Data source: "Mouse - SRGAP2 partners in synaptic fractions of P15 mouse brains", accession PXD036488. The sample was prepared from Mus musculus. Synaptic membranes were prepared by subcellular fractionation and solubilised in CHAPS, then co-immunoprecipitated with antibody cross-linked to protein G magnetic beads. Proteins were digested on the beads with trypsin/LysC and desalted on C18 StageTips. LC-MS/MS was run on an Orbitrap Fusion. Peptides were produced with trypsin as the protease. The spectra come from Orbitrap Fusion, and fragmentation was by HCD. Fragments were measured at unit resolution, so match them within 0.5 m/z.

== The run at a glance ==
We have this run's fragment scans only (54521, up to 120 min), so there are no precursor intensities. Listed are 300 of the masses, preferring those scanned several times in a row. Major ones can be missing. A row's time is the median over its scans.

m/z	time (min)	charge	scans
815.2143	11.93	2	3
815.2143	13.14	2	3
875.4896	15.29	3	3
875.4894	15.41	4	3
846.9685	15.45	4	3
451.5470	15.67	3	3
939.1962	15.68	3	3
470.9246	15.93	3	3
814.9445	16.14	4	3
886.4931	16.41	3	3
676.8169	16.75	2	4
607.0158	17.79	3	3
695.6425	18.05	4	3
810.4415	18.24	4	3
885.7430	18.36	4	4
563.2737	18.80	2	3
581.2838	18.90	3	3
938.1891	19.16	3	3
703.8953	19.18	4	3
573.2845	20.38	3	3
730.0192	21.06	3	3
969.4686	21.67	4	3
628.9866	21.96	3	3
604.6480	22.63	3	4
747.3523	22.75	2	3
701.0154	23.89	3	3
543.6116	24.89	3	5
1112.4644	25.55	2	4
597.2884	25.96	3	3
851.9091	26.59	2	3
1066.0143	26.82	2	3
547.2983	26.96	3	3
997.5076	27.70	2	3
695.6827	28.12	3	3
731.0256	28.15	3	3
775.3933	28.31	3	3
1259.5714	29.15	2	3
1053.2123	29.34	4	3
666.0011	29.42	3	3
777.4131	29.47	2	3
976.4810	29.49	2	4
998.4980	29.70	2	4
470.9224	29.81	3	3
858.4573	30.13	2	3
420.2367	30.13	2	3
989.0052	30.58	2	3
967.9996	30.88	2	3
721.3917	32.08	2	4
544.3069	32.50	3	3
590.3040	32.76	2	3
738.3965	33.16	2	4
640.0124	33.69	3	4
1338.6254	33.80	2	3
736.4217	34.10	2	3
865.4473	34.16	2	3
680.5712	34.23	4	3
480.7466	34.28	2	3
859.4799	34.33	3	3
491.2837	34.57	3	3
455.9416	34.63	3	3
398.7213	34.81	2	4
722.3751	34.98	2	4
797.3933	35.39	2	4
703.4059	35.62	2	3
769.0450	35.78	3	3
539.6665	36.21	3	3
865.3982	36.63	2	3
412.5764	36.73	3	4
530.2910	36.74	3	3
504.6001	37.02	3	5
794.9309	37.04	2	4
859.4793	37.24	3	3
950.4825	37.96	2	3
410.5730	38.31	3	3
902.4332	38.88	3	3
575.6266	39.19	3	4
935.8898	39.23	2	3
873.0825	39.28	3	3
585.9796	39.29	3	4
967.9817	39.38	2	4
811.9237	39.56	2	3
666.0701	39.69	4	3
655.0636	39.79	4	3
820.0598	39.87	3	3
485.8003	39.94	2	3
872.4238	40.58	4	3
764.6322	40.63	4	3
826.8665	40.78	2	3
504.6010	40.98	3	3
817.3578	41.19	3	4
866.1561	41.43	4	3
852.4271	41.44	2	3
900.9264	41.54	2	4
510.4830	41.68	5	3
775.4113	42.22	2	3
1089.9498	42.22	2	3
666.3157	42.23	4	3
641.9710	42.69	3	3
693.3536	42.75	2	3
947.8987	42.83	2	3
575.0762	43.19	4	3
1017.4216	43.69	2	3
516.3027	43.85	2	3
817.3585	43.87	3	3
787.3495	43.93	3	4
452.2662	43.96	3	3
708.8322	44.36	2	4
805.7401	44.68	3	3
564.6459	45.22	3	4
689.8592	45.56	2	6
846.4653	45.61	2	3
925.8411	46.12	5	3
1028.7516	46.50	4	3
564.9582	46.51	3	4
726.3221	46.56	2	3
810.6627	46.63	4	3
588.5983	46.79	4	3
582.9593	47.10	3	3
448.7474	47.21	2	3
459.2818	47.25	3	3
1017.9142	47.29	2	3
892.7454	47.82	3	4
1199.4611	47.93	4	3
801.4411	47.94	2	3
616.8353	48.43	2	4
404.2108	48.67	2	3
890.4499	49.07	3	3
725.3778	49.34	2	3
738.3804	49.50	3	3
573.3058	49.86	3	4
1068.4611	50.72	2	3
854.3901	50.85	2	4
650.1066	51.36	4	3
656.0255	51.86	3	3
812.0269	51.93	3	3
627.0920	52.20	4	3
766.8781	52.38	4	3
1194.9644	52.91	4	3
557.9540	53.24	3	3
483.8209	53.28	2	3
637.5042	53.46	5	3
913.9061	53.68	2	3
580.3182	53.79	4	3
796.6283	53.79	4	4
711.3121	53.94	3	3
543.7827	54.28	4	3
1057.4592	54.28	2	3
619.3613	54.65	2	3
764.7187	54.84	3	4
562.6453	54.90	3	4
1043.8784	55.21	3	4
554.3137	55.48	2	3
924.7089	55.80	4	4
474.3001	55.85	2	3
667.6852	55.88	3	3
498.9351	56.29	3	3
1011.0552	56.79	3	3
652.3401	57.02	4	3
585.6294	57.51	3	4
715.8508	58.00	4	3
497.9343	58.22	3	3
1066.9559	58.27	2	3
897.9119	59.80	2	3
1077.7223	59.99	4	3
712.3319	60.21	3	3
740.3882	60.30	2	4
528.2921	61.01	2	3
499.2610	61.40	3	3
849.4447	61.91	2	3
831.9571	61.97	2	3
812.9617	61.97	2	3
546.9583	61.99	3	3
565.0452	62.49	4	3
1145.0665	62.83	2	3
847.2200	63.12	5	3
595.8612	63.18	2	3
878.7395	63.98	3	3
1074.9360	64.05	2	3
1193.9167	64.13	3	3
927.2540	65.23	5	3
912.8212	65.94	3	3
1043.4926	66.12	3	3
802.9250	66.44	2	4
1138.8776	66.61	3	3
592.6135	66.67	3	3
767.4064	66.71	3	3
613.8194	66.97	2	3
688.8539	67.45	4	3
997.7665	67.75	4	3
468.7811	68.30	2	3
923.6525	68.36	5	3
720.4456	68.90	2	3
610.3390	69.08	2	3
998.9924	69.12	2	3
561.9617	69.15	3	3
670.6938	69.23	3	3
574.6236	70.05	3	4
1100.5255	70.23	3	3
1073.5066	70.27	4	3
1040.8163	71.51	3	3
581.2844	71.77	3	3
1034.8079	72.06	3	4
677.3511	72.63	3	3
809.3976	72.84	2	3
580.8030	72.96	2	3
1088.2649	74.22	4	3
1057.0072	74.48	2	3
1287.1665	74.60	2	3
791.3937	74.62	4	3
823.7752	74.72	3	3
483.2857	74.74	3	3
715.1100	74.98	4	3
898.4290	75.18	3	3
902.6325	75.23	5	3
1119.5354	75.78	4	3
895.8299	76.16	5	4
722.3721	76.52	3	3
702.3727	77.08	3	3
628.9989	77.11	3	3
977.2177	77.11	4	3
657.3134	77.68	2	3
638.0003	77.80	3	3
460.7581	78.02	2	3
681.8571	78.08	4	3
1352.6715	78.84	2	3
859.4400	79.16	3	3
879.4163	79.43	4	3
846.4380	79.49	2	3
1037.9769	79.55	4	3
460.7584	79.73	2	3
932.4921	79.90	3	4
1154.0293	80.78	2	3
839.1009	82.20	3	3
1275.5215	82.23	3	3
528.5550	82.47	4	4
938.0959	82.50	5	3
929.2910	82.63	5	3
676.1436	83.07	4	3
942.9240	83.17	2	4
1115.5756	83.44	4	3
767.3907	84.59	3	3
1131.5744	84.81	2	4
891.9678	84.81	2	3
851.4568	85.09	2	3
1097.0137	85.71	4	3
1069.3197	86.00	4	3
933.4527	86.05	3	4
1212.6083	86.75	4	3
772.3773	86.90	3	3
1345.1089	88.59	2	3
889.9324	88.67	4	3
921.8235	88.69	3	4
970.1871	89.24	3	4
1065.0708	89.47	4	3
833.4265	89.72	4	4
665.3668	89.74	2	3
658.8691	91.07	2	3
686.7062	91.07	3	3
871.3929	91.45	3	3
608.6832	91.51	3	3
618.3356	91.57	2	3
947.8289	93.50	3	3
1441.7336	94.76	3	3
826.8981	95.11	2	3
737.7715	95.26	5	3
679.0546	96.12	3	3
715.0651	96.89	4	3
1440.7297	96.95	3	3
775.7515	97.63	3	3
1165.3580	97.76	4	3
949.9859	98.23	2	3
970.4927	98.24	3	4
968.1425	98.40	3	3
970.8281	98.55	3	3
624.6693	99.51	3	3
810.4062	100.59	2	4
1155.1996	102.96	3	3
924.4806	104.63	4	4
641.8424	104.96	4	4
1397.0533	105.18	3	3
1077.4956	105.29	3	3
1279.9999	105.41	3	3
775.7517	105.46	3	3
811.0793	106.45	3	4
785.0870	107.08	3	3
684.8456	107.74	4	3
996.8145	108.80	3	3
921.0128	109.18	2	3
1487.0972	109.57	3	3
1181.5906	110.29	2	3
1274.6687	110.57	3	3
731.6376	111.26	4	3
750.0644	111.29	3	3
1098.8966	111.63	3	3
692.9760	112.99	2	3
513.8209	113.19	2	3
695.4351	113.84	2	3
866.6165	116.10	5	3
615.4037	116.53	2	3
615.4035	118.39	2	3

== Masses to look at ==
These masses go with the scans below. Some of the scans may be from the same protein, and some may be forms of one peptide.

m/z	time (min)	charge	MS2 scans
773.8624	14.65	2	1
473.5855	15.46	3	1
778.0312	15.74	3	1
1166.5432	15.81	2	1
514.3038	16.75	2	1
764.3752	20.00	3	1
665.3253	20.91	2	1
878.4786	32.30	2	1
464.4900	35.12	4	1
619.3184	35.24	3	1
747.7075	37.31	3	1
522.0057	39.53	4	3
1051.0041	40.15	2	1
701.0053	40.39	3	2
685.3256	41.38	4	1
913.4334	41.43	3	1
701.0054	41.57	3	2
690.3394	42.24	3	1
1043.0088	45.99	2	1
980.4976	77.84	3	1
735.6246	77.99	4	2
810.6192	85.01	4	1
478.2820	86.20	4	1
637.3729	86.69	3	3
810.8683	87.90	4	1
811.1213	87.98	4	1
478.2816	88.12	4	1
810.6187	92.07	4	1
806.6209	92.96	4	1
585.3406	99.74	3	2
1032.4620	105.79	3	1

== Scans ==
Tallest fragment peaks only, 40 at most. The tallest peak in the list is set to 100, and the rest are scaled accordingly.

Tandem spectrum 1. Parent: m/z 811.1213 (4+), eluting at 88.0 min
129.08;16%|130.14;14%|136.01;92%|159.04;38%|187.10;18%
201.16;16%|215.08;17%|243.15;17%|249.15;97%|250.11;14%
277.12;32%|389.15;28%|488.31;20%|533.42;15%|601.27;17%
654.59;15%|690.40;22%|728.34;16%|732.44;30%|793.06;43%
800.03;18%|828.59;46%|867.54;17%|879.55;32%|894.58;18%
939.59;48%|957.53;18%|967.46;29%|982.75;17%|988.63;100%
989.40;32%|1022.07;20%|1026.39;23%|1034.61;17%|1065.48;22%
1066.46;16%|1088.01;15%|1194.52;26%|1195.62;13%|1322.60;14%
Fragment matches: 988.63 is y_24+++ | 249.15 is a_2 | 136.01 is imm(Y) | 939.59 is y_23+++ | 828.59 is y_13++ or b_14++ | 793.06 is b_13++ or y_12++ | 159.04 is imm(W) | 879.55 is y_7 | 277.12 is b_2 | 732.44 is y_6 | 967.46 is b_8 | 389.15 is y_3 | 1194.52 is y_9 | 1065.48 is y_8 | 488.31 is y_4 | 1022.07 is y_16++ | 957.53 is y_15++ | 867.54 is y_21+++ | 601.27 is y_5 | 1066.46 is y_8 M+1 | 728.34 is b_12++ | 129.08 is y_1-H2O | 533.42 is y_8++ | 1088.01 is b_18++ | 1322.60 is y_10 | 1195.62 is y_9 M+1
Potential peptides: {"YLM[Oxidation]DTGRNTEEEEAMMQEWFMLVNKK via the M+2 peak": "98%"}
From: EH domain-binding protein 1 (Ehbp1, Q69ZW3)

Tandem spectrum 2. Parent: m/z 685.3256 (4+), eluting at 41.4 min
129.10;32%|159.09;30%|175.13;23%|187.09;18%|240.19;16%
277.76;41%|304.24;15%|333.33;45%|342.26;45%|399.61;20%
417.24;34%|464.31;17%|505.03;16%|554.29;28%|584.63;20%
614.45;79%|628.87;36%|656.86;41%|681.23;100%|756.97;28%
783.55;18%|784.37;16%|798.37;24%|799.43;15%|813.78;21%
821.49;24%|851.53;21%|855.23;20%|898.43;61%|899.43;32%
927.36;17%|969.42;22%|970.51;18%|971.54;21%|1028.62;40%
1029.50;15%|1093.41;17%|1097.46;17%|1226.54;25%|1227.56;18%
Fragment matches: 898.43 is b_8 | 342.26 is y_5++ | 277.76 is y_4++ | 1028.62 is b_18++ | 628.87 is y_10++ | 417.24 is y_3 | 899.43 is b_8 M+1 | 159.09 is a_2 | 756.97 is y_12++ | 554.29 is y_4 | 1226.54 is b_11 | 821.49 is y_13++ | 798.37 is y_6 | 175.13 is y_1 | 969.42 is b_9 or y_16-H2O++ | 813.78 is y_20+++ | 851.53 is y_21+++ | 399.61 is y_6++ | 187.09 is b_2 | 783.55 is b_7 | 1227.56 is b_11 M+1 | 927.36 is y_7 | 1093.41 is b_19++ | 1097.46 is b_10 | 464.31 is y_7++ | 505.03 is y_12+++ | 304.24 is y_2 | 799.43 is y_6 M+1
Potential peptides: {"DALVRDLDAQEKQAEEEDEHLER": "99%"}
From: EH domain-binding protein 1 (Ehbp1, Q69ZW3)

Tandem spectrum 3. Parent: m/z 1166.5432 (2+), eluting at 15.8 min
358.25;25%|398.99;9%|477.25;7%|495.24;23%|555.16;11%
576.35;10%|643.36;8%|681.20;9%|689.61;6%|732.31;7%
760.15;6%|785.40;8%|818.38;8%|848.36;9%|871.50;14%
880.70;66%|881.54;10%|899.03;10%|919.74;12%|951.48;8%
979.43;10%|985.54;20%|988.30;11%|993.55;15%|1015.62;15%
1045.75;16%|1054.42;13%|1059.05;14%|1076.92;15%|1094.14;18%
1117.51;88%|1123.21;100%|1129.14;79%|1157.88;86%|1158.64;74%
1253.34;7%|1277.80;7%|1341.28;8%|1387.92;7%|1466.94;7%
Fragment matches: 1157.88 is p-H2O++ | 880.70 is y_16++ | 358.25 is y_3 | 495.24 is y_4 | 1045.75 is y_9 or y_19++ | 871.50 is y_16-H2O++ | 919.74 is b_17++ | 555.16 is b_5-H2O | 681.20 is y_6 | 785.40 is b_7 | 818.38 is y_7 | 477.25 is y_4-H2O
Potential peptides: {"QIESDPDADKSTLNHADHPNK": "90%"}
From: EH domain-binding protein 1 (Ehbp1, Q69ZW3)

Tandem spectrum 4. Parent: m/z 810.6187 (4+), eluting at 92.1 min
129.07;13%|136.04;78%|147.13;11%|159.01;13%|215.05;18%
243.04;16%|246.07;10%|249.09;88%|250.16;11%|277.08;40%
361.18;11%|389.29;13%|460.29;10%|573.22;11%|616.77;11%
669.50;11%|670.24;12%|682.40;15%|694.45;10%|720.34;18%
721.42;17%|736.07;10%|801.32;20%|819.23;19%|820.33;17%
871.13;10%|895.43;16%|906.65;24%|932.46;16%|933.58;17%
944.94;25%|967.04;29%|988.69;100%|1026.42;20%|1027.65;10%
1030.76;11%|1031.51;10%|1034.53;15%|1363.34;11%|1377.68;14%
Fragment matches: 988.69 is y_24+++ | 249.09 is a_2 | 136.04 is imm(Y) | 277.08 is b_2 | 944.94 is y_23+++ | 906.65 is y_22+++ | 819.23 is b_7-H2O | 720.34 is b_12++ | 895.43 is y_7 | 1034.53 is b_9-H2O | 129.07 is y_1-H2O | 159.01 is imm(W) | 389.29 is y_3 | 147.13 is y_1
Potential peptides: {"YLMDTGRNTEEEEAMMQEWFM[Oxidation]LVNKK": "80%"}
From: EH domain-binding protein 1 (Ehbp1, Q69ZW3), if the peptide is right

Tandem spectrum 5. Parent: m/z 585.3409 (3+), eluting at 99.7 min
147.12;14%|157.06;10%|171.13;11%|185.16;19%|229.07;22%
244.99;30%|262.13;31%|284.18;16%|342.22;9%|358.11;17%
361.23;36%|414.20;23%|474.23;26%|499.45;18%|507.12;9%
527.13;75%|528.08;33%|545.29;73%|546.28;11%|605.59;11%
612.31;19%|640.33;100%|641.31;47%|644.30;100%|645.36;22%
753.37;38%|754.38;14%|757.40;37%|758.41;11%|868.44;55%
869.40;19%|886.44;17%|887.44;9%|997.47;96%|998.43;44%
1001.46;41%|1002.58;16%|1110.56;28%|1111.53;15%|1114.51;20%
Fragment matches: 644.30 is y_6 | 640.33 is b_5 | 997.47 is b_8 | 527.13 is b_4 | 545.29 is y_5 | 868.44 is b_7 | 641.31 is b_5 M+1 | 998.43 is b_8 M+1 | 1001.46 is y_9 | 753.37 is b_6 | 757.40 is y_7 | 361.23 is y_3 | 528.08 is b_4 M+1 | 262.13 is y_2 | 244.99 is y_2-NH3 | 1110.56 is b_9 | 474.23 is y_4 | 414.20 is b_3 | 645.36 is y_6 M+1 | 1114.51 is y_10 | 612.31 is a_5 | 869.40 is b_7 M+1 | 499.45 is b_8++ | 886.44 is y_8 | 1002.58 is y_9 M+1 | 1111.53 is b_9 M+1 | 147.12 is y_1 | 754.38 is b_6 M+1 | 605.59 is b_10++ or y_11-H2O++ | 546.28 is y_5 M+1 | 758.41 is y_7 M+1 | 887.44 is y_8 M+1
Potential peptides: {"REQLLLDELVALVDK": "99%"}
From: EH domain-binding protein 1 (Ehbp1, Q69ZW3)

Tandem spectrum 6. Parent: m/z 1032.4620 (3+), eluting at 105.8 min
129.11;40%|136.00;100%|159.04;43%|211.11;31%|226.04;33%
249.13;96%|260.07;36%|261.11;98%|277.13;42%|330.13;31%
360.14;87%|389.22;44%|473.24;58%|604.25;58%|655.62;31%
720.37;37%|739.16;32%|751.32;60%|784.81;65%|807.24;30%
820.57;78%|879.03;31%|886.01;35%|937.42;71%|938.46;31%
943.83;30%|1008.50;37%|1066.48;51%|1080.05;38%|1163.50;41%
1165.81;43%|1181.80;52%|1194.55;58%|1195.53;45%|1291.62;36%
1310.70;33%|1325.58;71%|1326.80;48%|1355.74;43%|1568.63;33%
Fragment matches: 136.00 is imm(Y) | 261.11 is y_2 | 249.13 is a_2 | 360.14 is y_3 | 820.57 is b_14++ | 1325.58 is y_10 | 937.42 is y_7 | 784.81 is b_13++ | 751.32 is y_6 | 604.25 is y_5 | 1194.55 is y_9 | 473.24 is y_4 | 1066.48 is y_8 | 1195.53 is y_9 M+1 | 159.04 is imm(W) | 277.13 is b_2 | 1163.50 is b_10-H2O | 129.11 is y_1-H2O | 1080.05 is b_18++ | 720.37 is b_12++ | 886.01 is b_15++ | 1568.63 is b_13 | 938.46 is y_7 M+1
Potential peptides: {"YLMDTGRNTEEEEAMMQEWFMLVNK": "99%"}
From: EH domain-binding protein 1 (Ehbp1, Q69ZW3)

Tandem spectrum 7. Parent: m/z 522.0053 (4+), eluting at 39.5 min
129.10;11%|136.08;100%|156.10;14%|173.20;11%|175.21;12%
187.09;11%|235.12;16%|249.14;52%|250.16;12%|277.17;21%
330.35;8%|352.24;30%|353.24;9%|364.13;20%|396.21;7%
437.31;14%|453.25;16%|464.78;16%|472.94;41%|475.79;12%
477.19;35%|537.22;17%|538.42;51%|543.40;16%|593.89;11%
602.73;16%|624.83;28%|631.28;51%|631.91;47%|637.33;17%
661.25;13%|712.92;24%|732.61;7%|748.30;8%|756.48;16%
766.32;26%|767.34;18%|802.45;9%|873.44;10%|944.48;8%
Fragment matches: 136.08 is imm(Y) | 631.28 is y_11++ | 538.42 is y_9++ | 472.94 is y_8++ | 477.19 is b_4 | 712.92 is y_12++ | 364.13 is b_3 | 537.22 is y_14+++ | 235.12 is b_2 | 602.73 is y_10++ | 756.48 is y_13++ | 437.31 is y_7++ | 661.25 is b_6 | 475.79 is y_12+++ | 175.21 is y_1 | 593.89 is y_10-H2O++ | 873.44 is y_7 | 802.45 is y_6 | 944.48 is y_8 | 396.21 is y_10-H2O+++
Potential peptides: {"M[Oxidation]SELPSYGEMAAEKLKER": "99%"}
From: EH domain-binding protein 1 (Ehbp1, Q69ZW3)

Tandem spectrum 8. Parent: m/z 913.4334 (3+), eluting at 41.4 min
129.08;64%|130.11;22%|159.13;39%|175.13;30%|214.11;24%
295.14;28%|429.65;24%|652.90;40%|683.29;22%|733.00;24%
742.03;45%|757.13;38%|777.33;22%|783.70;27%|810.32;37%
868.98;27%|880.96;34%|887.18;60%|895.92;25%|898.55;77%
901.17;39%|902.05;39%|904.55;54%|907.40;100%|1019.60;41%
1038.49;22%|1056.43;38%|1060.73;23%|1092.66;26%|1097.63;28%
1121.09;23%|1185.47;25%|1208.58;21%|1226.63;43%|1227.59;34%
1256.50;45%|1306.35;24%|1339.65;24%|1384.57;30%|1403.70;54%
Same neutral mass as scan 2, at another charge and at about the same time. Shared peaks include scan 2's b_8, b_10, b_11, y_1 and y_12++.
Fragment matches: 907.40 is p-H2O+++ | 898.55 is b_8 | 742.03 is b_13++ | 1256.50 is y_10 | 1226.63 is b_11 | 1019.60 is b_18-H2O++ | 652.90 is y_16+++ | 159.13 is a_2 | 1056.43 is y_8 | 757.13 is y_12++ | 1227.59 is b_11 M+1 | 1384.57 is y_11 | 175.13 is y_1 | 1097.63 is b_10 | 1092.66 is y_18++ | 1185.47 is y_9 | 733.00 is b_13-H2O++ | 683.29 is y_5 | 1038.49 is y_8-H2O | 777.33 is b_14++ | 1208.58 is b_11-H2O
Potential peptides: {"DALVRDLDAQEKQAEEEDEHLER": "99%"}
From: EH domain-binding protein 1 (Ehbp1, Q69ZW3)

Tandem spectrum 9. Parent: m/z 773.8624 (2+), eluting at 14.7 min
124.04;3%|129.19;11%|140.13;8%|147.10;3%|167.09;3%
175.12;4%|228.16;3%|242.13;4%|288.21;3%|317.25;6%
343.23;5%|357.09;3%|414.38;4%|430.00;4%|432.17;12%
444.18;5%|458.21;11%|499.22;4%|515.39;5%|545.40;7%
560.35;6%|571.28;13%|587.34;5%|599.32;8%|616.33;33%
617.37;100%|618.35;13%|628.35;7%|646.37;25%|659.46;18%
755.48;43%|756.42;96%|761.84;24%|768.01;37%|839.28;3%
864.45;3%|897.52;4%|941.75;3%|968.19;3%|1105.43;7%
Fragment matches: 129.19 is y_1-H2O | 1105.43 is y_10 | 343.23 is b_3 | 444.18 is y_4-NH3 | 414.38 is a_4 | 242.13 is b_2 | 897.52 is y_8 | 147.10 is y_1
Potential peptides: {"LQTVHASSDM[Oxidation]EQGK": "90%"}
From: EH domain-binding protein 1 (Ehbp1, Q69ZW3)

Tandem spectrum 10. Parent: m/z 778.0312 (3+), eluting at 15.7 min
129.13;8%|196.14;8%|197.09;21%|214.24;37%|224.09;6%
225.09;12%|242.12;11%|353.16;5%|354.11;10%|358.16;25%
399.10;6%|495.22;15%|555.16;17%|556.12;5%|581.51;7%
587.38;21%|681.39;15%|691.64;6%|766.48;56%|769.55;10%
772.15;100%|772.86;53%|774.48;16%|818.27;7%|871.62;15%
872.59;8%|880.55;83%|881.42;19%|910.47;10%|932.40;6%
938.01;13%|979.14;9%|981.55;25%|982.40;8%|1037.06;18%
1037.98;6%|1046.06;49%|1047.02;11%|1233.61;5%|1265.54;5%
The same neutral mass as scan 3, at another charge and at about the same time. Recurring here: scan 3's y_3, y_4, y_7 and y_16++.
Fragment matches: 772.15 is p-H2O+++ | 880.55 is y_16++ | 1046.06 is y_19++ | 214.24 is a_2 | 358.16 is y_3 | 981.55 is y_18++ | 587.38 is y_16+++ | 555.16 is b_5-H2O or y_15+++ | 774.48 is y_14++ | 495.22 is y_4 | 871.62 is y_16-H2O++ | 681.39 is y_6 or y_12++ | 938.01 is y_17++ | 225.09 is b_2-NH3 | 242.12 is b_2 | 354.11 is b_3-NH3 | 910.47 is b_17-H2O++ | 979.14 is b_18-H2O++ | 129.13 is y_1-H2O | 818.27 is y_7 | 224.09 is b_2-H2O | 932.40 is y_8 | 353.16 is b_3-H2O | 1233.61 is y_11
Potential peptides: {"QIESDPDADKSTLNHADHPNK": "99%"}
From: EH domain-binding protein 1 (Ehbp1, Q69ZW3)

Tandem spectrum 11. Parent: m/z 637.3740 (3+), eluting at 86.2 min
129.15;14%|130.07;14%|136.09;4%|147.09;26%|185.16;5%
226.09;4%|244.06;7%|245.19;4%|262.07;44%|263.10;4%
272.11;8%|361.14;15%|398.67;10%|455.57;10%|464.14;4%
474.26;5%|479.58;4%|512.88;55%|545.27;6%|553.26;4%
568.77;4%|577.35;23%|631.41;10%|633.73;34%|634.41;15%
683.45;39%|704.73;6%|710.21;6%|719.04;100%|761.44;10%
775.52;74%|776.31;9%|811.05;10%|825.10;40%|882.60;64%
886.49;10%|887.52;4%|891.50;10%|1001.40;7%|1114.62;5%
Against scan 5, this peptide measures about 156.10 Da heavier. Recurring here: that scan's y_1, y_2, y_3, y_4, y_5, y_8, y_9 and y_10. Moved by the same mass, divided by the ion's charge: scan 5's b_8++ to 577.35 (b_9++ here).
Fragment matches: 719.04 is b_12++ | 775.52 is b_13++ | 882.60 is b_15++ | 512.88 is b_8++ | 262.07 is y_2 | 825.10 is b_14++ | 683.45 is b_11++ | 633.73 is b_10++ | 147.09 is y_1 | 577.35 is b_9++ | 361.14 is y_3 | 129.15 is a_1 or y_1-H2O | 631.41 is p-H2O+++ | 455.57 is b_7++ | 891.50 is b_7-H2O | 886.49 is y_8 | 398.67 is b_6++ | 1001.40 is y_9 | 244.06 is y_2-H2O | 545.27 is y_5 | 1114.62 is y_10 | 474.26 is y_4 | 479.58 is b_12+++ | 553.26 is b_4-NH3 | 887.52 is y_8 M+1
Potential peptides: {"RREQLLLDELVALVDK": "99%"}
From: EH domain-binding protein 1 (Ehbp1, Q69ZW3)

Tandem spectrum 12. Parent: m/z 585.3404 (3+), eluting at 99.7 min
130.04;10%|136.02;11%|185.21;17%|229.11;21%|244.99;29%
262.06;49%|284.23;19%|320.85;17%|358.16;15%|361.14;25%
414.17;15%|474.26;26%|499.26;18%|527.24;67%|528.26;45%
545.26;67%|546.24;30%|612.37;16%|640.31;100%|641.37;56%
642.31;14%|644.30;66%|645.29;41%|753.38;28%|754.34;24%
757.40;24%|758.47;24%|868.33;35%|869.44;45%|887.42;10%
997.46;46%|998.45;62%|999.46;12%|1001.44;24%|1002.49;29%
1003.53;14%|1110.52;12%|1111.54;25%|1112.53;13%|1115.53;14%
Same precursor as scan 5 and at about the same time. Recurring here: that scan's b_9, y_2, y_3, y_4, y_5, y_6, y_7 and y_9.
Fragment matches: 640.31 is b_5 | 545.26 is y_5 | 527.24 is b_4 | 644.30 is y_6 | 262.06 is y_2 | 997.46 is b_8 | 869.44 is y_8-NH3 | 868.33 is b_7 | 546.24 is y_5 M+1 | 244.99 is y_2-NH3 | 753.38 is b_6 | 474.26 is y_4 | 361.14 is y_3 | 1001.44 is y_9 | 757.40 is y_7 | 499.26 is b_8++ or a_4 | 320.85 is b_5++ | 414.17 is b_3 | 1110.52 is b_9 | 130.04 is y_1-NH3
Potential peptides: {"REQLLLDELVALVDK": "99%"}
From: EH domain-binding protein 1 (Ehbp1, Q69ZW3)

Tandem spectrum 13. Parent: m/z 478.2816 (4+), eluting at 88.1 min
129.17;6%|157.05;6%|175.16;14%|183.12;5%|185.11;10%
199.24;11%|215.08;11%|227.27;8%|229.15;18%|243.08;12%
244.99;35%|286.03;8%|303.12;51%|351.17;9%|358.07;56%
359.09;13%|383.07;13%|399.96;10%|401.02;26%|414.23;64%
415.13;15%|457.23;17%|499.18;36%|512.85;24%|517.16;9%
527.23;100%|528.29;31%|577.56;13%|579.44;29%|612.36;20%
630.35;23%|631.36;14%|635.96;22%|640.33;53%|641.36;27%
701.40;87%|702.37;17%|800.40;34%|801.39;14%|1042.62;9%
Against scan 5, the neutral mass is about 156.10 Da heavier. Shared peaks include that scan's b_3, b_4, b_5 and b_8++. Moved by the same mass: that scan's y_1 to 303.12 (y_2 here), y_3 to 517.16 (y_4 here), y_4 to 630.35 (y_5 here), y_5 to 701.40 (y_6 here), y_6 to 800.40 (y_7 here).
Fragment matches: 527.23 is b_4 | 701.40 is y_6 | 414.23 is b_3 | 640.33 is b_5 | 303.12 is y_2 | 499.18 is b_8++ | 800.40 is y_7 | 528.29 is b_4 M+1 | 641.36 is b_5 M+1 | 512.85 is y_9-H2O++ | 630.35 is y_5 | 635.96 is y_11++ | 612.36 is y_5-H2O or a_5 | 702.37 is y_6 M+1 | 457.23 is y_8++ | 415.13 is b_3 M+1 | 175.16 is y_1 | 801.39 is y_7 M+1 | 351.17 is y_6++ | 517.16 is y_4 | 1042.62 is y_9 | 286.03 is b_2 | 157.05 is y_1-H2O | 129.17 is a_1
Potential peptides: {"REQLLLDELVALVDKR": "99%"}
From: EH domain-binding protein 1 (Ehbp1, Q69ZW3)

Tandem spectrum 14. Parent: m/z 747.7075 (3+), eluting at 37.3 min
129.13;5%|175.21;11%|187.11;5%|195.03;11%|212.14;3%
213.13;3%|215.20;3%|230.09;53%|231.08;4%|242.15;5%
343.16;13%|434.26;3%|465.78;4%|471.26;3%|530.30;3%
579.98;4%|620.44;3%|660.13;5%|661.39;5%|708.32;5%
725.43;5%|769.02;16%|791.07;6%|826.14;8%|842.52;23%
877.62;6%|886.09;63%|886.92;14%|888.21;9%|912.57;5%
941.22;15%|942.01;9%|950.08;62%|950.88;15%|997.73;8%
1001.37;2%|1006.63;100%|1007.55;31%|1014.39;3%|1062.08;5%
Fragment matches: 1006.63 is y_16++ | 886.09 is y_14++ | 950.08 is y_15++ | 230.09 is b_2 | 842.52 is y_13++ | 769.02 is y_12++ | 941.22 is y_15-H2O++ | 343.16 is b_3 | 175.21 is y_1 | 725.43 is y_11++ | 661.39 is y_10++ | 912.57 is y_7-H2O | 465.78 is y_7++ | 579.98 is y_9++ | 434.26 is y_3 | 212.14 is b_2-H2O | 471.26 is b_4
Potential peptides: {"TQLQSFSQYVENRPEMKR": "99%"}
From: EH domain-binding protein 1 (Ehbp1, Q69ZW3)

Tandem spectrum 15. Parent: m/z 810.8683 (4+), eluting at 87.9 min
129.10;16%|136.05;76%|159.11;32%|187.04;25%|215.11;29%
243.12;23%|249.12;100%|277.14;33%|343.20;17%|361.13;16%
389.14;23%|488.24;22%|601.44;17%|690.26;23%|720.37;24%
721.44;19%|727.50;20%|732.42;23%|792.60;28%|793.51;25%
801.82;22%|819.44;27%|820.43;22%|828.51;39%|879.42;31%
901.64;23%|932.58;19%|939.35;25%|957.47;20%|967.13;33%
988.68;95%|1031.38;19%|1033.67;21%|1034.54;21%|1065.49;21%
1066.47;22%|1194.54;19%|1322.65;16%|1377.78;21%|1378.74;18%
Fragment matches: 249.12 is a_2 | 988.68 is y_24+++ | 136.05 is imm(Y) | 828.51 is y_13++ or b_14++ | 277.14 is b_2 | 159.11 is imm(W) | 879.42 is y_7 | 819.44 is b_14-H2O++ or y_13-H2O++ | 939.35 is a_8 or y_23+++ | 732.42 is y_6 | 389.14 is y_3 | 488.24 is y_4 | 1065.49 is y_8 | 727.50 is y_11++ | 957.47 is y_15++ | 1194.54 is y_9 | 601.44 is y_5 | 1322.65 is y_10
Potential peptides: {"YLM[Oxidation]DTGRNTEEEEAMMQEWFMLVNKK via the M+1 peak": "80%", "YLMDTGRNTEEEEAM[Oxidation]MQEWFMLVNKK via the M+1 peak": "10%"}
The site of the modification is ambiguous.
From: EH domain-binding protein 1 (Ehbp1, Q69ZW3)

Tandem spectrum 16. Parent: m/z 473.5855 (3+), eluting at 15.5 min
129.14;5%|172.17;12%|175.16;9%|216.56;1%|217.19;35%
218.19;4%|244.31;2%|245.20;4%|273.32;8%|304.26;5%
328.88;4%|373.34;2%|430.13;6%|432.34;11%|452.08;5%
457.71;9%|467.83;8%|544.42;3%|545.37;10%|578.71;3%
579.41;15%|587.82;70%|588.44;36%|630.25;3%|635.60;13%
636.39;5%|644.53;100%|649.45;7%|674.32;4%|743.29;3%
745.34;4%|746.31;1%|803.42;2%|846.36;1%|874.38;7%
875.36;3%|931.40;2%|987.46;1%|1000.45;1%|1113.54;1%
Fragment matches: 644.53 is y_10++ | 587.82 is y_9++ | 217.19 is a_2 | 635.60 is y_10-H2O++ | 432.34 is y_3 | 545.37 is y_4 | 175.16 is y_1 | 457.71 is y_7-H2O++ or y_7-NH3++ | 273.32 is y_4++ | 467.83 is p-H2O+++ | 874.38 is b_7 | 430.13 is y_10+++ | 674.32 is y_5 | 245.20 is b_2 | 328.88 is y_5-H2O++ | 745.34 is b_6 | 544.42 is y_8++ | 875.36 is b_7 M+1 | 931.40 is y_7 | 803.42 is y_6 | 987.46 is b_8 | 746.31 is b_6 M+1
Potential peptides: {"MLSRQEELKER": "99%"}
From: EH domain-binding protein 1 (Ehbp1, Q69ZW3)

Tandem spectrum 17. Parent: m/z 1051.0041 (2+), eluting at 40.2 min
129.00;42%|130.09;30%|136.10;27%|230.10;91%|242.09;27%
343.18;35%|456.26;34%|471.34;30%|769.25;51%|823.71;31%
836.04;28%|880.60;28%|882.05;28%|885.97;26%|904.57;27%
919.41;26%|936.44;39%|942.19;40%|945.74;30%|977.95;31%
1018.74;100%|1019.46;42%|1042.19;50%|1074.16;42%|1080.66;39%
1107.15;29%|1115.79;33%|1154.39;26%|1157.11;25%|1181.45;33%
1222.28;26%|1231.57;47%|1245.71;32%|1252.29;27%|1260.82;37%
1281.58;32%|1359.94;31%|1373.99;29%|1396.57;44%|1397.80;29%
Against scan 14, the neutral mass is about 140.11 Da lighter. Recurring here: that scan's b_2, b_3 and b_4. Shifted by that mass, divided by the ion's charge: that scan's y_16++ to 936.44 (y_15++ here).
Fragment matches: 1018.74 is y_8 | 230.10 is b_2 | 1042.19 is p-H2O++ | 1396.57 is y_11 | 129.00 is y_1-H2O | 936.44 is y_15++ | 343.18 is b_3 | 1181.45 is y_9 | 977.95 is b_16++ | 471.34 is b_4 | 904.57 is b_15++ | 136.10 is imm(Y) | 919.41 is y_7
Potential peptides: {"TQLQSFSQYVENRPEM[Oxidation]K": "99%"}
From: EH domain-binding protein 1 (Ehbp1, Q69ZW3)

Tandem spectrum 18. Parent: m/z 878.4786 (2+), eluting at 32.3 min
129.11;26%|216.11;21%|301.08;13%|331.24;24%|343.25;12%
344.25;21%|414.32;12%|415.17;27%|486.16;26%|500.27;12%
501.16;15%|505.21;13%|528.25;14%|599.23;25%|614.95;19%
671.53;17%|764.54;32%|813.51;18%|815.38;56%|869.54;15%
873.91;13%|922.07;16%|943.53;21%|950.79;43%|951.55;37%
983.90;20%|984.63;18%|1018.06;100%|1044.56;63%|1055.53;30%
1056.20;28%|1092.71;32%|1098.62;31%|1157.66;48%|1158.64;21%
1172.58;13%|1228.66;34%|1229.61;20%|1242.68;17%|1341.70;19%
Fragment matches: 1044.56 is y_10 | 815.38 is y_8 | 1157.66 is y_11 | 1228.66 is y_12 | 764.54 is y_15++ | 415.17 is b_4 | 129.11 is y_1-H2O | 599.23 is b_6 | 331.24 is y_3 | 1158.64 is y_11 M+1 | 943.53 is y_9 | 216.11 is y_2-H2O | 1229.61 is y_12 M+1 | 614.95 is y_12++ | 1341.70 is y_13 | 813.51 is b_8 | 671.53 is y_13++ | 869.54 is p-H2O++ | 528.25 is b_5 | 505.21 is y_5 | 500.27 is a_5
Potential peptides: {"LDGELAITKPNVSSPSK": "99%"}
From: EH domain-binding protein 1 (Ehbp1, Q69ZW3)

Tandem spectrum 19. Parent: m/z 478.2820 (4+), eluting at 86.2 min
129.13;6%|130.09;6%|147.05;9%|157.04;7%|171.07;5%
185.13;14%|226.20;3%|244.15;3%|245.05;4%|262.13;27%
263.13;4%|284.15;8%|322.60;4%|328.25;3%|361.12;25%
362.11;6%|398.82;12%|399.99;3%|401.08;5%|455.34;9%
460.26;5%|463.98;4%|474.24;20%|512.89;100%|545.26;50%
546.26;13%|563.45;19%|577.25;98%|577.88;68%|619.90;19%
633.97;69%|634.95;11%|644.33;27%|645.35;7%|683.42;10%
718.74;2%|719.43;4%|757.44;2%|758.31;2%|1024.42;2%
Same neutral mass as scan 11, in a different charge state and at about the same time. Shared peaks include scan 11's b_8++, b_9++, b_10++, y_1, y_2, y_3, y_4 and y_5.
Fragment matches: 512.89 is b_8++ | 577.25 is b_9++ | 633.97 is b_10++ | 545.26 is y_5 | 262.13 is y_2 | 644.33 is y_6 | 361.12 is y_3 | 474.24 is y_4 | 546.26 is y_5 M+1 | 398.82 is b_6++ | 683.42 is b_5 or b_11++ | 147.05 is y_1 | 455.34 is b_7++ | 157.04 is b_2++ | 645.35 is y_6 M+1 | 362.11 is y_3 M+1 | 245.05 is y_2-NH3 | 322.60 is y_6++ | 244.15 is y_2-H2O | 757.44 is y_7 | 1024.42 is b_8
Potential peptides: {"RREQLLLDELVALVDK": "99%"}
From: EH domain-binding protein 1 (Ehbp1, Q69ZW3)

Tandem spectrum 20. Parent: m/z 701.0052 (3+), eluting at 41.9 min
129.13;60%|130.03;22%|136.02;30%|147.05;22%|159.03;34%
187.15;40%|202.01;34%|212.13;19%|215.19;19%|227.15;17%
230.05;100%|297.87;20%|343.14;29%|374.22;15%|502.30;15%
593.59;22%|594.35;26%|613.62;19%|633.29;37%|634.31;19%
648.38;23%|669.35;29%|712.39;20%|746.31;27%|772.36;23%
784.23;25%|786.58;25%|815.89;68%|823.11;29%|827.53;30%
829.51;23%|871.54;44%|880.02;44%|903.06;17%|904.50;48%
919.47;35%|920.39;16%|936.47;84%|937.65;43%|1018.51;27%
Same neutral mass as scan 17, in a different charge state, but 2 min later. The peaks in common include scan 17's b_2, b_3, b_15++, y_7, y_8 and y_15++.
Fragment matches: 230.05 is b_2 | 936.47 is y_15++ | 815.89 is y_13++ | 129.13 is y_1-H2O | 904.50 is b_15++ | 880.02 is y_14++ | 919.47 is y_7 | 202.01 is a_2 | 136.02 is imm(Y) | 343.14 is b_3 | 1018.51 is y_8 | 772.36 is y_12++ or y_6-H2O | 147.05 is y_1 | 212.13 is b_2-H2O or y_3++ | 502.30 is y_4-H2O
Potential peptides: {"TQLQSFSQYVENRPEM[Oxidation]K": "99%"}
From: EH domain-binding protein 1 (Ehbp1, Q69ZW3)

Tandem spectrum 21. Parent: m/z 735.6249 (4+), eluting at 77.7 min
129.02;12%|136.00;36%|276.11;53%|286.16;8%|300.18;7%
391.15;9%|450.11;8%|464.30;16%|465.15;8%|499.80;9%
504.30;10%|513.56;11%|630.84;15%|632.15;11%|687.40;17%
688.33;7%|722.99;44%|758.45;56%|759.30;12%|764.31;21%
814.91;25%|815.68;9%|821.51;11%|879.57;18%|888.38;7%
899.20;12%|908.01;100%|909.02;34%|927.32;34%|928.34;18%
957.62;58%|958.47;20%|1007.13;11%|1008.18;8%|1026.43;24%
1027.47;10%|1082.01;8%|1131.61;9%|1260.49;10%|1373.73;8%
Fragment matches: 908.01 is y_16++ | 957.62 is y_17++ | 758.45 is y_13++ | 276.11 is y_2 | 722.99 is y_12++ | 136.00 is imm(Y) | 927.32 is b_8 | 814.91 is y_14++ | 1026.43 is b_9 or b_19++ | 764.31 is b_7 | 879.57 is y_15++ | 928.34 is b_8 M+1 | 687.40 is y_11++ | 464.30 is b_8++ | 630.84 is y_10++ | 513.56 is b_9++ | 632.15 is y_5 | 1007.13 is y_18++ | 504.30 is y_4 | 1260.49 is y_10 | 391.15 is y_3 | 1131.61 is y_9 | 1082.01 is b_20-NH3++ or b_20-H2O++ | 1373.73 is y_11 | 888.38 is y_7
Potential peptides: {"GFKDTSQYVVGELAALENEQKQIDTR": "99%"}
From: EH domain-binding protein 1 (Ehbp1, Q69ZW3)

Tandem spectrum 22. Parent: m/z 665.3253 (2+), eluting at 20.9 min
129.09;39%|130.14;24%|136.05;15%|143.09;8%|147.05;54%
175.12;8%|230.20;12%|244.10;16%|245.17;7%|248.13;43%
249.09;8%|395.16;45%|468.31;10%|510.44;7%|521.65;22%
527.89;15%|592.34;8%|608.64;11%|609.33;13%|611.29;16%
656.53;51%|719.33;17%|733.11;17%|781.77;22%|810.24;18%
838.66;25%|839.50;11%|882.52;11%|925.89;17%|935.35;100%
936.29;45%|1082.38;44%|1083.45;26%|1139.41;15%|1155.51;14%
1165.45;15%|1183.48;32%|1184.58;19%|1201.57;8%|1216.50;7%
Fragment matches: 935.35 is b_8 | 147.05 is y_1 | 656.53 is p-H2O++ | 936.29 is b_8 M+1 | 395.16 is y_3 | 1082.38 is b_9 | 248.13 is y_2 | 129.09 is y_1-H2O | 1183.48 is b_10 | 1083.45 is b_9 M+1 | 1184.58 is b_10 M+1 | 719.33 is b_6 | 611.29 is y_5 | 1165.45 is b_10-H2O | 136.05 is imm(Y) | 1155.51 is a_10 | 608.64 is y_10++ | 882.52 is y_7 | 468.31 is b_8++ | 592.34 is b_10++ | 143.09 is a_2 | 1216.50 is y_10 | 510.44 is y_4
Potential peptides: {"LGYNRDTDFTK": "99%"}
From: EH domain-binding protein 1 (Ehbp1, Q69ZW3)

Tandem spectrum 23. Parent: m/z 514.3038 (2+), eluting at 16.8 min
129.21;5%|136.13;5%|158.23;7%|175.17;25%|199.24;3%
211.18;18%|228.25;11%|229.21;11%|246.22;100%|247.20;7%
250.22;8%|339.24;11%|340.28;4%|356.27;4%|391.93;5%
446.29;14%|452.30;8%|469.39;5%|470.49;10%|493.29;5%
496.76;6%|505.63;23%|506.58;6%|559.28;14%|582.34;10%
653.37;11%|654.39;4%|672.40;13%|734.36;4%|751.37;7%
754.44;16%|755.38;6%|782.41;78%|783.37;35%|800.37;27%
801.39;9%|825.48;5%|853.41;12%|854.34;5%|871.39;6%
Fragment matches: 246.22 is y_2 | 782.41 is b_7 | 783.37 is b_7 M+1 | 800.37 is y_7 | 175.17 is y_1 | 211.18 is b_2-NH3 | 754.44 is a_7 | 446.29 is y_4 | 559.28 is y_5 | 672.40 is y_6 | 853.41 is b_8 | 228.25 is b_2 | 653.37 is b_6 | 339.24 is b_3-NH3 | 582.34 is b_5 | 801.39 is y_7 M+1 | 452.30 is b_4-NH3 | 854.34 is b_8 M+1 | 825.48 is a_8 | 469.39 is b_4 | 356.27 is b_3
Potential peptides: {"ARQLIAEAR": "99%"}
From: EH domain-binding protein 1 (Ehbp1, Q69ZW3)

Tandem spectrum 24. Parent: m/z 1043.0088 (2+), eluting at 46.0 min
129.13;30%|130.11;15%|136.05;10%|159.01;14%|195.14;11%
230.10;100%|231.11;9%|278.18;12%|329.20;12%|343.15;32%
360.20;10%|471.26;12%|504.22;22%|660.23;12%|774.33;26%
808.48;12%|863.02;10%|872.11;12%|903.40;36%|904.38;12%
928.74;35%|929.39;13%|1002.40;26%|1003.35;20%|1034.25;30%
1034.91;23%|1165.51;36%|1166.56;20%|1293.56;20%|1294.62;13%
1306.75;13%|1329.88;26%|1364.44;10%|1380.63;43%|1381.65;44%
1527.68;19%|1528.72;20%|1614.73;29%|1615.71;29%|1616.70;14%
Compared with scan 17, this peptide measures about 15.99 Da lighter. Shared peaks include that scan's b_2, b_3 and b_4. Shifted by that mass, divided by the ion's charge: that scan's y_7 to 903.40, y_8 to 1002.40, y_9 to 1165.51, y_11 to 1380.63, y_15++ to 928.74.
Fragment matches: 230.10 is b_2 | 1381.65 is y_11 M+1 | 1380.63 is y_11 | 1165.51 is y_9 | 903.40 is y_7 | 928.74 is y_15++ | 343.15 is b_3 | 129.13 is y_1-H2O | 1034.25 is p-H2O++ | 1615.71 is y_13 M+1 | 1614.73 is y_13 | 1002.40 is y_8 | 774.33 is y_6 or b_7-H2O | 1034.91 is p-NH3++ | 504.22 is y_4 | 1293.56 is y_10 | 1166.56 is y_9 M+1 | 1528.72 is y_12 M+1 | 1003.35 is y_8 M+1 | 1527.68 is y_12 | 1294.62 is y_10 M+1 | 660.23 is y_5 | 904.38 is y_7 M+1 | 471.26 is b_4 | 872.11 is y_14++ | 278.18 is y_2 | 136.05 is imm(Y) | 863.02 is y_14-H2O++
Potential peptides: {"TQLQSFSQYVENRPEMK": "99%"}
From: EH domain-binding protein 1 (Ehbp1, Q69ZW3)

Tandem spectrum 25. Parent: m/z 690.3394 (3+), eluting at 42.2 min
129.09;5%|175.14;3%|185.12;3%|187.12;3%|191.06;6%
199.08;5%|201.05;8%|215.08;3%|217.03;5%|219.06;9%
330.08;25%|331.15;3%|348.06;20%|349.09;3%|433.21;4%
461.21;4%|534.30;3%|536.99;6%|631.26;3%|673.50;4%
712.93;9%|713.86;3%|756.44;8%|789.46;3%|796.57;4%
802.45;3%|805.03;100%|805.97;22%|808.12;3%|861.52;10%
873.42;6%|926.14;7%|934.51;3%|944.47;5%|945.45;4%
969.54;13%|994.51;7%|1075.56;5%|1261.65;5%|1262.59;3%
Against scan 7, the neutral mass is about 16.00 Da lighter. The peaks in common include scan 7's y_1, y_6, y_7, y_8, y_11++, y_12++ and y_13++. Moved by the same mass: that scan's b_2 to 219.06, b_3 to 348.06, b_4 to 461.21.
Fragment matches: 805.03 is y_14++ | 330.08 is b_3-H2O | 348.06 is b_3 | 969.54 is y_17++ | 861.52 is y_15++ | 219.06 is b_2 | 712.93 is y_12++ | 756.44 is y_13++ | 201.05 is b_2-H2O | 926.14 is y_16++ | 994.51 is b_9 | 191.06 is a_2 | 873.42 is y_7 | 1261.65 is y_11 | 944.47 is y_8 | 1075.56 is y_9 | 461.21 is b_4 | 945.45 is y_8 M+1 | 673.50 is y_5 | 175.14 is y_1 | 802.45 is y_6 | 631.26 is y_11++ | 1262.59 is y_11 M+1
Potential peptides: {"MSELPSYGEMAAEKLKER": "99%"}
From: EH domain-binding protein 1 (Ehbp1, Q69ZW3)

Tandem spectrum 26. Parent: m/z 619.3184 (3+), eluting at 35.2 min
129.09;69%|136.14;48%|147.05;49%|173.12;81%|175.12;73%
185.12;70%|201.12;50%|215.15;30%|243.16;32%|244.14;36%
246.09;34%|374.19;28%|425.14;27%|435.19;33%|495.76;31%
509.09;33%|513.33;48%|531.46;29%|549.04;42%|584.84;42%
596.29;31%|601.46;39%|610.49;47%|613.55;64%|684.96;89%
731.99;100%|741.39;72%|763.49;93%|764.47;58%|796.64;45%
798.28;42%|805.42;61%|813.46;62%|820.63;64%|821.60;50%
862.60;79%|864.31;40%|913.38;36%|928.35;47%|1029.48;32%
Fragment matches: 684.96 is y_11++ | 862.60 is y_14++ | 175.12 is y_1 | 741.39 is y_12++ | 805.42 is y_13++ | 584.84 is y_9++ | 798.28 is y_6 | 246.09 is b_2 | 531.46 is y_13-H2O+++ | 374.19 is b_3
Potential peptides: {"MNQLSLLEKEHDLER via the M+1 peak": "99%"}
From: EH domain-binding protein 1 (Ehbp1, Q69ZW3)

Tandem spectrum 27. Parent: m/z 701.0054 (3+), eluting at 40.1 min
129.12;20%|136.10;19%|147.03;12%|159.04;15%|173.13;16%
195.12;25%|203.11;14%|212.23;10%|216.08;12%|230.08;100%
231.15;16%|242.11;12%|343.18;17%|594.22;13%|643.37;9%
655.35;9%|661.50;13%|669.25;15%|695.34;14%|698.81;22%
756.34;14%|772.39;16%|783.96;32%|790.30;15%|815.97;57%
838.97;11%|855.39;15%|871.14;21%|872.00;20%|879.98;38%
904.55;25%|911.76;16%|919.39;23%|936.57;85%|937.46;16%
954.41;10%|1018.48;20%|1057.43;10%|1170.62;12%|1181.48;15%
The same precursor as scan 20, but 2 min earlier. The peaks in common include scan 20's b_3, b_15++, y_1, y_7, y_8, y_13++, y_14++ and y_15++.
Fragment matches: 230.08 is b_2 | 936.57 is y_15++ | 815.97 is y_13++ | 879.98 is y_14++ | 904.55 is b_15++ | 919.39 is y_7 | 698.81 is y_11++ | 129.12 is y_1-H2O | 1018.48 is y_8 | 136.10 is imm(Y) | 343.18 is b_3 | 772.39 is y_12++ or y_6-H2O | 1181.48 is y_9 | 790.30 is y_6 | 695.34 is p-H2O+++ | 147.03 is y_1 | 212.23 is y_3++ | 655.35 is y_10++
Potential peptides: {"TQLQSFSQYVENRPEM[Oxidation]K": "99%"}
From: EH domain-binding protein 1 (Ehbp1, Q69ZW3)

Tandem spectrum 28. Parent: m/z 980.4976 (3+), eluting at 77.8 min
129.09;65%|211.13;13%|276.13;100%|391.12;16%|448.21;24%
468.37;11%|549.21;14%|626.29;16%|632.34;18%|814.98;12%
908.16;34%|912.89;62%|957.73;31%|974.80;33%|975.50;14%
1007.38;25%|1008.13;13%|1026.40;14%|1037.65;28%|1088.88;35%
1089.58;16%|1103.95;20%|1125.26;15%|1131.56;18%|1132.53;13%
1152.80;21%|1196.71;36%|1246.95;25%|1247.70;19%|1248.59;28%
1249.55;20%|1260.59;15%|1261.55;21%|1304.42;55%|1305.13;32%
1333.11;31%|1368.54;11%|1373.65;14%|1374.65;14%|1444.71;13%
The same neutral mass as scan 21, at another charge and at about the same time. The peaks in common include scan 21's y_5, y_9, y_10, y_11, y_14++, y_16++, y_17++ and y_18++.
Fragment matches: 276.13 is y_2 | 912.89 is y_24+++ | 1304.42 is y_23++ | 1088.88 is y_19++ | 908.16 is y_16++ | 974.80 is p-H2O+++ | 957.73 is y_17++ | 1333.11 is b_24++ | 1246.95 is y_22++ | 1007.38 is y_18++ | 448.21 is b_4 | 1152.80 is y_20++ | 632.34 is y_5 | 1131.56 is y_9 | 391.12 is y_3 | 1260.59 is y_10 | 1026.40 is b_9 or b_19++ | 1373.65 is y_11 | 549.21 is b_5 | 1374.65 is y_11 M+1 | 1444.71 is y_12 | 1132.53 is y_9 M+1 | 814.98 is y_14++ | 1368.54 is y_24++
Potential peptides: {"GFKDTSQYVVGELAALENEQKQIDTR": "99%"}
From: EH domain-binding protein 1 (Ehbp1, Q69ZW3)

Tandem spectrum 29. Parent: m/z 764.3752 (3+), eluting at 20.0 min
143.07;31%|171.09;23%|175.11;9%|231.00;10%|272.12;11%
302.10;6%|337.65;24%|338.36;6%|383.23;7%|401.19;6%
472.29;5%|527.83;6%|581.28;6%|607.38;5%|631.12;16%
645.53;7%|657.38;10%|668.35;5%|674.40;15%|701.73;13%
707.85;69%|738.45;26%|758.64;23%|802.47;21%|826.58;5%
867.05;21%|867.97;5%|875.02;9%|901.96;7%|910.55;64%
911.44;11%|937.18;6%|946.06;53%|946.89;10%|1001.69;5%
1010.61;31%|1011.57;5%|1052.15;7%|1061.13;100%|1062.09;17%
Fragment matches: 1061.13 is y_19++ | 707.85 is y_19+++ | 910.55 is y_16++ | 946.06 is y_17++ | 143.07 is a_2 | 1010.61 is y_18++ | 738.45 is y_13++ | 337.65 is y_5++ | 171.09 is b_2 | 758.64 is p-H2O+++ | 867.05 is y_15++ | 802.47 is y_14++ | 631.12 is y_17+++ | 674.40 is y_5 | 272.12 is b_3 | 657.38 is y_5-NH3 | 175.11 is y_1 | 383.23 is b_4-H2O | 1052.15 is y_19-H2O++ | 645.53 is y_11++ | 937.18 is y_17-H2O++ | 581.28 is y_10++ | 401.19 is b_4 | 472.29 is b_5 | 607.38 is y_16+++ | 1001.69 is y_18-H2O++
Potential peptides: {"AVTEASEQGEKSGVEDLRTER": "99%"}
From: EH domain-binding protein 1 (Ehbp1, Q69ZW3)

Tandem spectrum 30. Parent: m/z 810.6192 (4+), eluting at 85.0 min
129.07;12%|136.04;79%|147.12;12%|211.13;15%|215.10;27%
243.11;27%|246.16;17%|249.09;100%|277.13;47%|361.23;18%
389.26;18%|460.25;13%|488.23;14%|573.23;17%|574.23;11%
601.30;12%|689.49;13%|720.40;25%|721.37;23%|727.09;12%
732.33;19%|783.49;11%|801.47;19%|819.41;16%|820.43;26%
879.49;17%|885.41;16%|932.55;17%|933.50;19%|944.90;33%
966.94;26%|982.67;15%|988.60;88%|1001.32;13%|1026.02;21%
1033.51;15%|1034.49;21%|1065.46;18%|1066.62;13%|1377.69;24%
Relative to scan 6, the neutral mass is about 144.08 Da heavier. Recurring here: that scan's b_2, b_12++ and b_14++.
Fragment matches: 249.09 is a_2 | 988.60 is y_24+++ | 136.04 is imm(Y) | 277.13 is b_2 | 944.90 is y_23+++ | 820.43 is b_14++ | 720.40 is b_12++ | 1034.49 is b_9-H2O | 732.33 is y_6 | 1065.46 is y_8 | 389.26 is y_3 | 879.49 is y_7 | 819.41 is b_7-H2O | 488.23 is y_4 | 1066.62 is y_8 M+1 | 147.12 is y_1 | 129.07 is y_1-H2O | 601.30 is y_5
Potential peptides: {"YLMDTGRNTEEEEAM[Oxidation]MQEWFMLVNKK": "60%", "YLMDTGRNTEEEEAMM[Oxidation]QEWFMLVNKK": "35%"}
The site of the modification is ambiguous.
From: EH domain-binding protein 1 (Ehbp1, Q69ZW3)

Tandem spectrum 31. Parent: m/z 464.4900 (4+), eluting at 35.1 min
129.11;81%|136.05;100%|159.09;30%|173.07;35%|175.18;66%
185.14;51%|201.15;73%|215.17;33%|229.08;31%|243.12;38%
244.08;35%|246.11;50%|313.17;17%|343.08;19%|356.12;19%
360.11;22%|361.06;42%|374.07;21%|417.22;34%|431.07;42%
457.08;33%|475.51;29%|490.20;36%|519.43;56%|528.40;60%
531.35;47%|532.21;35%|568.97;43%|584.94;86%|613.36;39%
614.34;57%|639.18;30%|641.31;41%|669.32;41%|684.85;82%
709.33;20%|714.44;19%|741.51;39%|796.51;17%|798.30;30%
Fragment matches: 584.94 is y_9++ | 684.85 is y_11++ | 175.18 is y_1 | 528.40 is y_8++ | 246.11 is b_2 | 669.32 is y_5 | 641.31 is y_10++ | 741.51 is y_12++ | 417.22 is y_3 | 457.08 is y_11+++ | 798.30 is y_6 | 374.07 is b_3 | 356.12 is b_3-H2O | 796.51 is y_13-H2O++
Potential peptides: {"MNQLSLLEKEHDLER": "99%"}
From: EH domain-binding protein 1 (Ehbp1, Q69ZW3)

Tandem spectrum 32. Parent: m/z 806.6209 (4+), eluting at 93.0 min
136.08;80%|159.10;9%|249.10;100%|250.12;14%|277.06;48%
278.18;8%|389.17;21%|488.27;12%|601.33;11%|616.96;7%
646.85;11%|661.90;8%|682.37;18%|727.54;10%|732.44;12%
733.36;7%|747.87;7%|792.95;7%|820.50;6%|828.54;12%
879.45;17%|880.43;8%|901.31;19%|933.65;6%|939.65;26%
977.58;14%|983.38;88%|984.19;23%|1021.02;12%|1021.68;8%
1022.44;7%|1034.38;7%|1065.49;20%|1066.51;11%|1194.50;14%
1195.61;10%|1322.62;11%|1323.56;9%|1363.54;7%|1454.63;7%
Compared with scan 6, this peptide measures about 128.09 Da heavier. Recurring here: scan 6's b_2 and b_14++. Moved by the same mass: that scan's y_2 to 389.17 (y_3 here), y_3 to 488.27 (y_4 here), y_4 to 601.33 (y_5 here), y_5 to 732.44 (y_6 here), y_6 to 879.45 (y_7 here).
Fragment matches: 249.10 is a_2 | 983.38 is y_24+++ | 136.08 is imm(Y) | 277.06 is b_2 | 939.65 is y_23+++ | 389.17 is y_3 | 1065.49 is y_8 | 901.31 is y_22+++ | 879.45 is y_7 | 1194.50 is y_9 or y_19++ | 732.44 is y_6 | 828.54 is y_13++ | 488.27 is y_4 | 1066.51 is y_8 M+1 | 1322.62 is y_10 | 646.85 is b_11-H2O++ | 601.33 is y_5 | 727.54 is y_11++ | 1323.56 is y_10 M+1 | 159.10 is imm(W) | 661.90 is y_10++ | 880.43 is y_7 M+1 | 733.36 is y_6 M+1 | 792.95 is y_12++ | 1034.38 is b_9-H2O | 820.50 is b_14++
Potential peptides: {"YLMDTGRNTEEEEAMMQEWFMLVNKK": "99%"}
From: EH domain-binding protein 1 (Ehbp1, Q69ZW3)

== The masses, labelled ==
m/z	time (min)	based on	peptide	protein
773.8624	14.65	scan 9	LQTVHASSDM[Oxidation]EQGK	Ehbp1
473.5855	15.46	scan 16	MLSRQEELKER	Ehbp1
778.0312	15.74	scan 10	QIESDPDADKSTLNHADHPNK	Ehbp1
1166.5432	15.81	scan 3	QIESDPDADKSTLNHADHPNK	Ehbp1
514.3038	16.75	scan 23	ARQLIAEAR	Ehbp1
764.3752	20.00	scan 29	AVTEASEQGEKSGVEDLRTER	Ehbp1
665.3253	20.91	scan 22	LGYNRDTDFTK	Ehbp1
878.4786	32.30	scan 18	LDGELAITKPNVSSPSK	Ehbp1
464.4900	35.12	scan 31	MNQLSLLEKEHDLER	Ehbp1
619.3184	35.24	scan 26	MNQLSLLEKEHDLER via the M+1 peak	Ehbp1
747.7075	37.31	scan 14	TQLQSFSQYVENRPEMKR	Ehbp1
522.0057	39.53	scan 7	M[Oxidation]SELPSYGEMAAEKLKER	Ehbp1
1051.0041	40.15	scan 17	TQLQSFSQYVENRPEM[Oxidation]K	Ehbp1
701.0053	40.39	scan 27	TQLQSFSQYVENRPEM[Oxidation]K	Ehbp1
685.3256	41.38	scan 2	DALVRDLDAQEKQAEEEDEHLER	Ehbp1
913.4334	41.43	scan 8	DALVRDLDAQEKQAEEEDEHLER	Ehbp1
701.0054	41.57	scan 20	TQLQSFSQYVENRPEM[Oxidation]K	Ehbp1
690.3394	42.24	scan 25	MSELPSYGEMAAEKLKER	Ehbp1
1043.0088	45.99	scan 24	TQLQSFSQYVENRPEMK	Ehbp1
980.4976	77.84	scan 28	GFKDTSQYVVGELAALENEQKQIDTR	Ehbp1
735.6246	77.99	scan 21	GFKDTSQYVVGELAALENEQKQIDTR	Ehbp1
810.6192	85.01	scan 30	YLMDTGRNTEEEEAM[Oxidation]MQEWFMLVNKK (site uncertain)	Ehbp1
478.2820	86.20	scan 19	RREQLLLDELVALVDK	Ehbp1
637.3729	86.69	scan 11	RREQLLLDELVALVDK	Ehbp1
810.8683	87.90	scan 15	YLM[Oxidation]DTGRNTEEEEAMMQEWFMLVNKK via the M+1 peak (site uncertain)	Ehbp1
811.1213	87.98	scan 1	YLM[Oxidation]DTGRNTEEEEAMMQEWFMLVNKK via the M+2 peak	Ehbp1
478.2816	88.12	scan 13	REQLLLDELVALVDKR	Ehbp1
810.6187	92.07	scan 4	YLMDTGRNTEEEEAMMQEWFM[Oxidation]LVNKK (uncertain)	Ehbp1, if the peptide is right
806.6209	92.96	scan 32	YLMDTGRNTEEEEAMMQEWFMLVNKK	Ehbp1
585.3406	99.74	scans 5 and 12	REQLLLDELVALVDK	Ehbp1
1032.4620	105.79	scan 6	YLMDTGRNTEEEEAMMQEWFMLVNK	Ehbp1

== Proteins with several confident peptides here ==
- Scans 1, 2, 3, 5, 6, 7, 8, 9, 10, 11, 12, 13, 14, 15, 16, 17, 18, 19, 20, 21, 22, 23, 24, 25, 26, 27, 28, 29, 30, 31 and 32: 18 peptides of EH domain-binding protein 1 (Ehbp1, Q69ZW3). These scans cover residues 728-741, 752-779, 787-807, 813-823, 872-880, 885-902, 975-995, 1018-1035, 1066-1091, 1101-1126, 1133-1147 and 1173-1212 of its 1231 residues. Scan 4 may belong here too.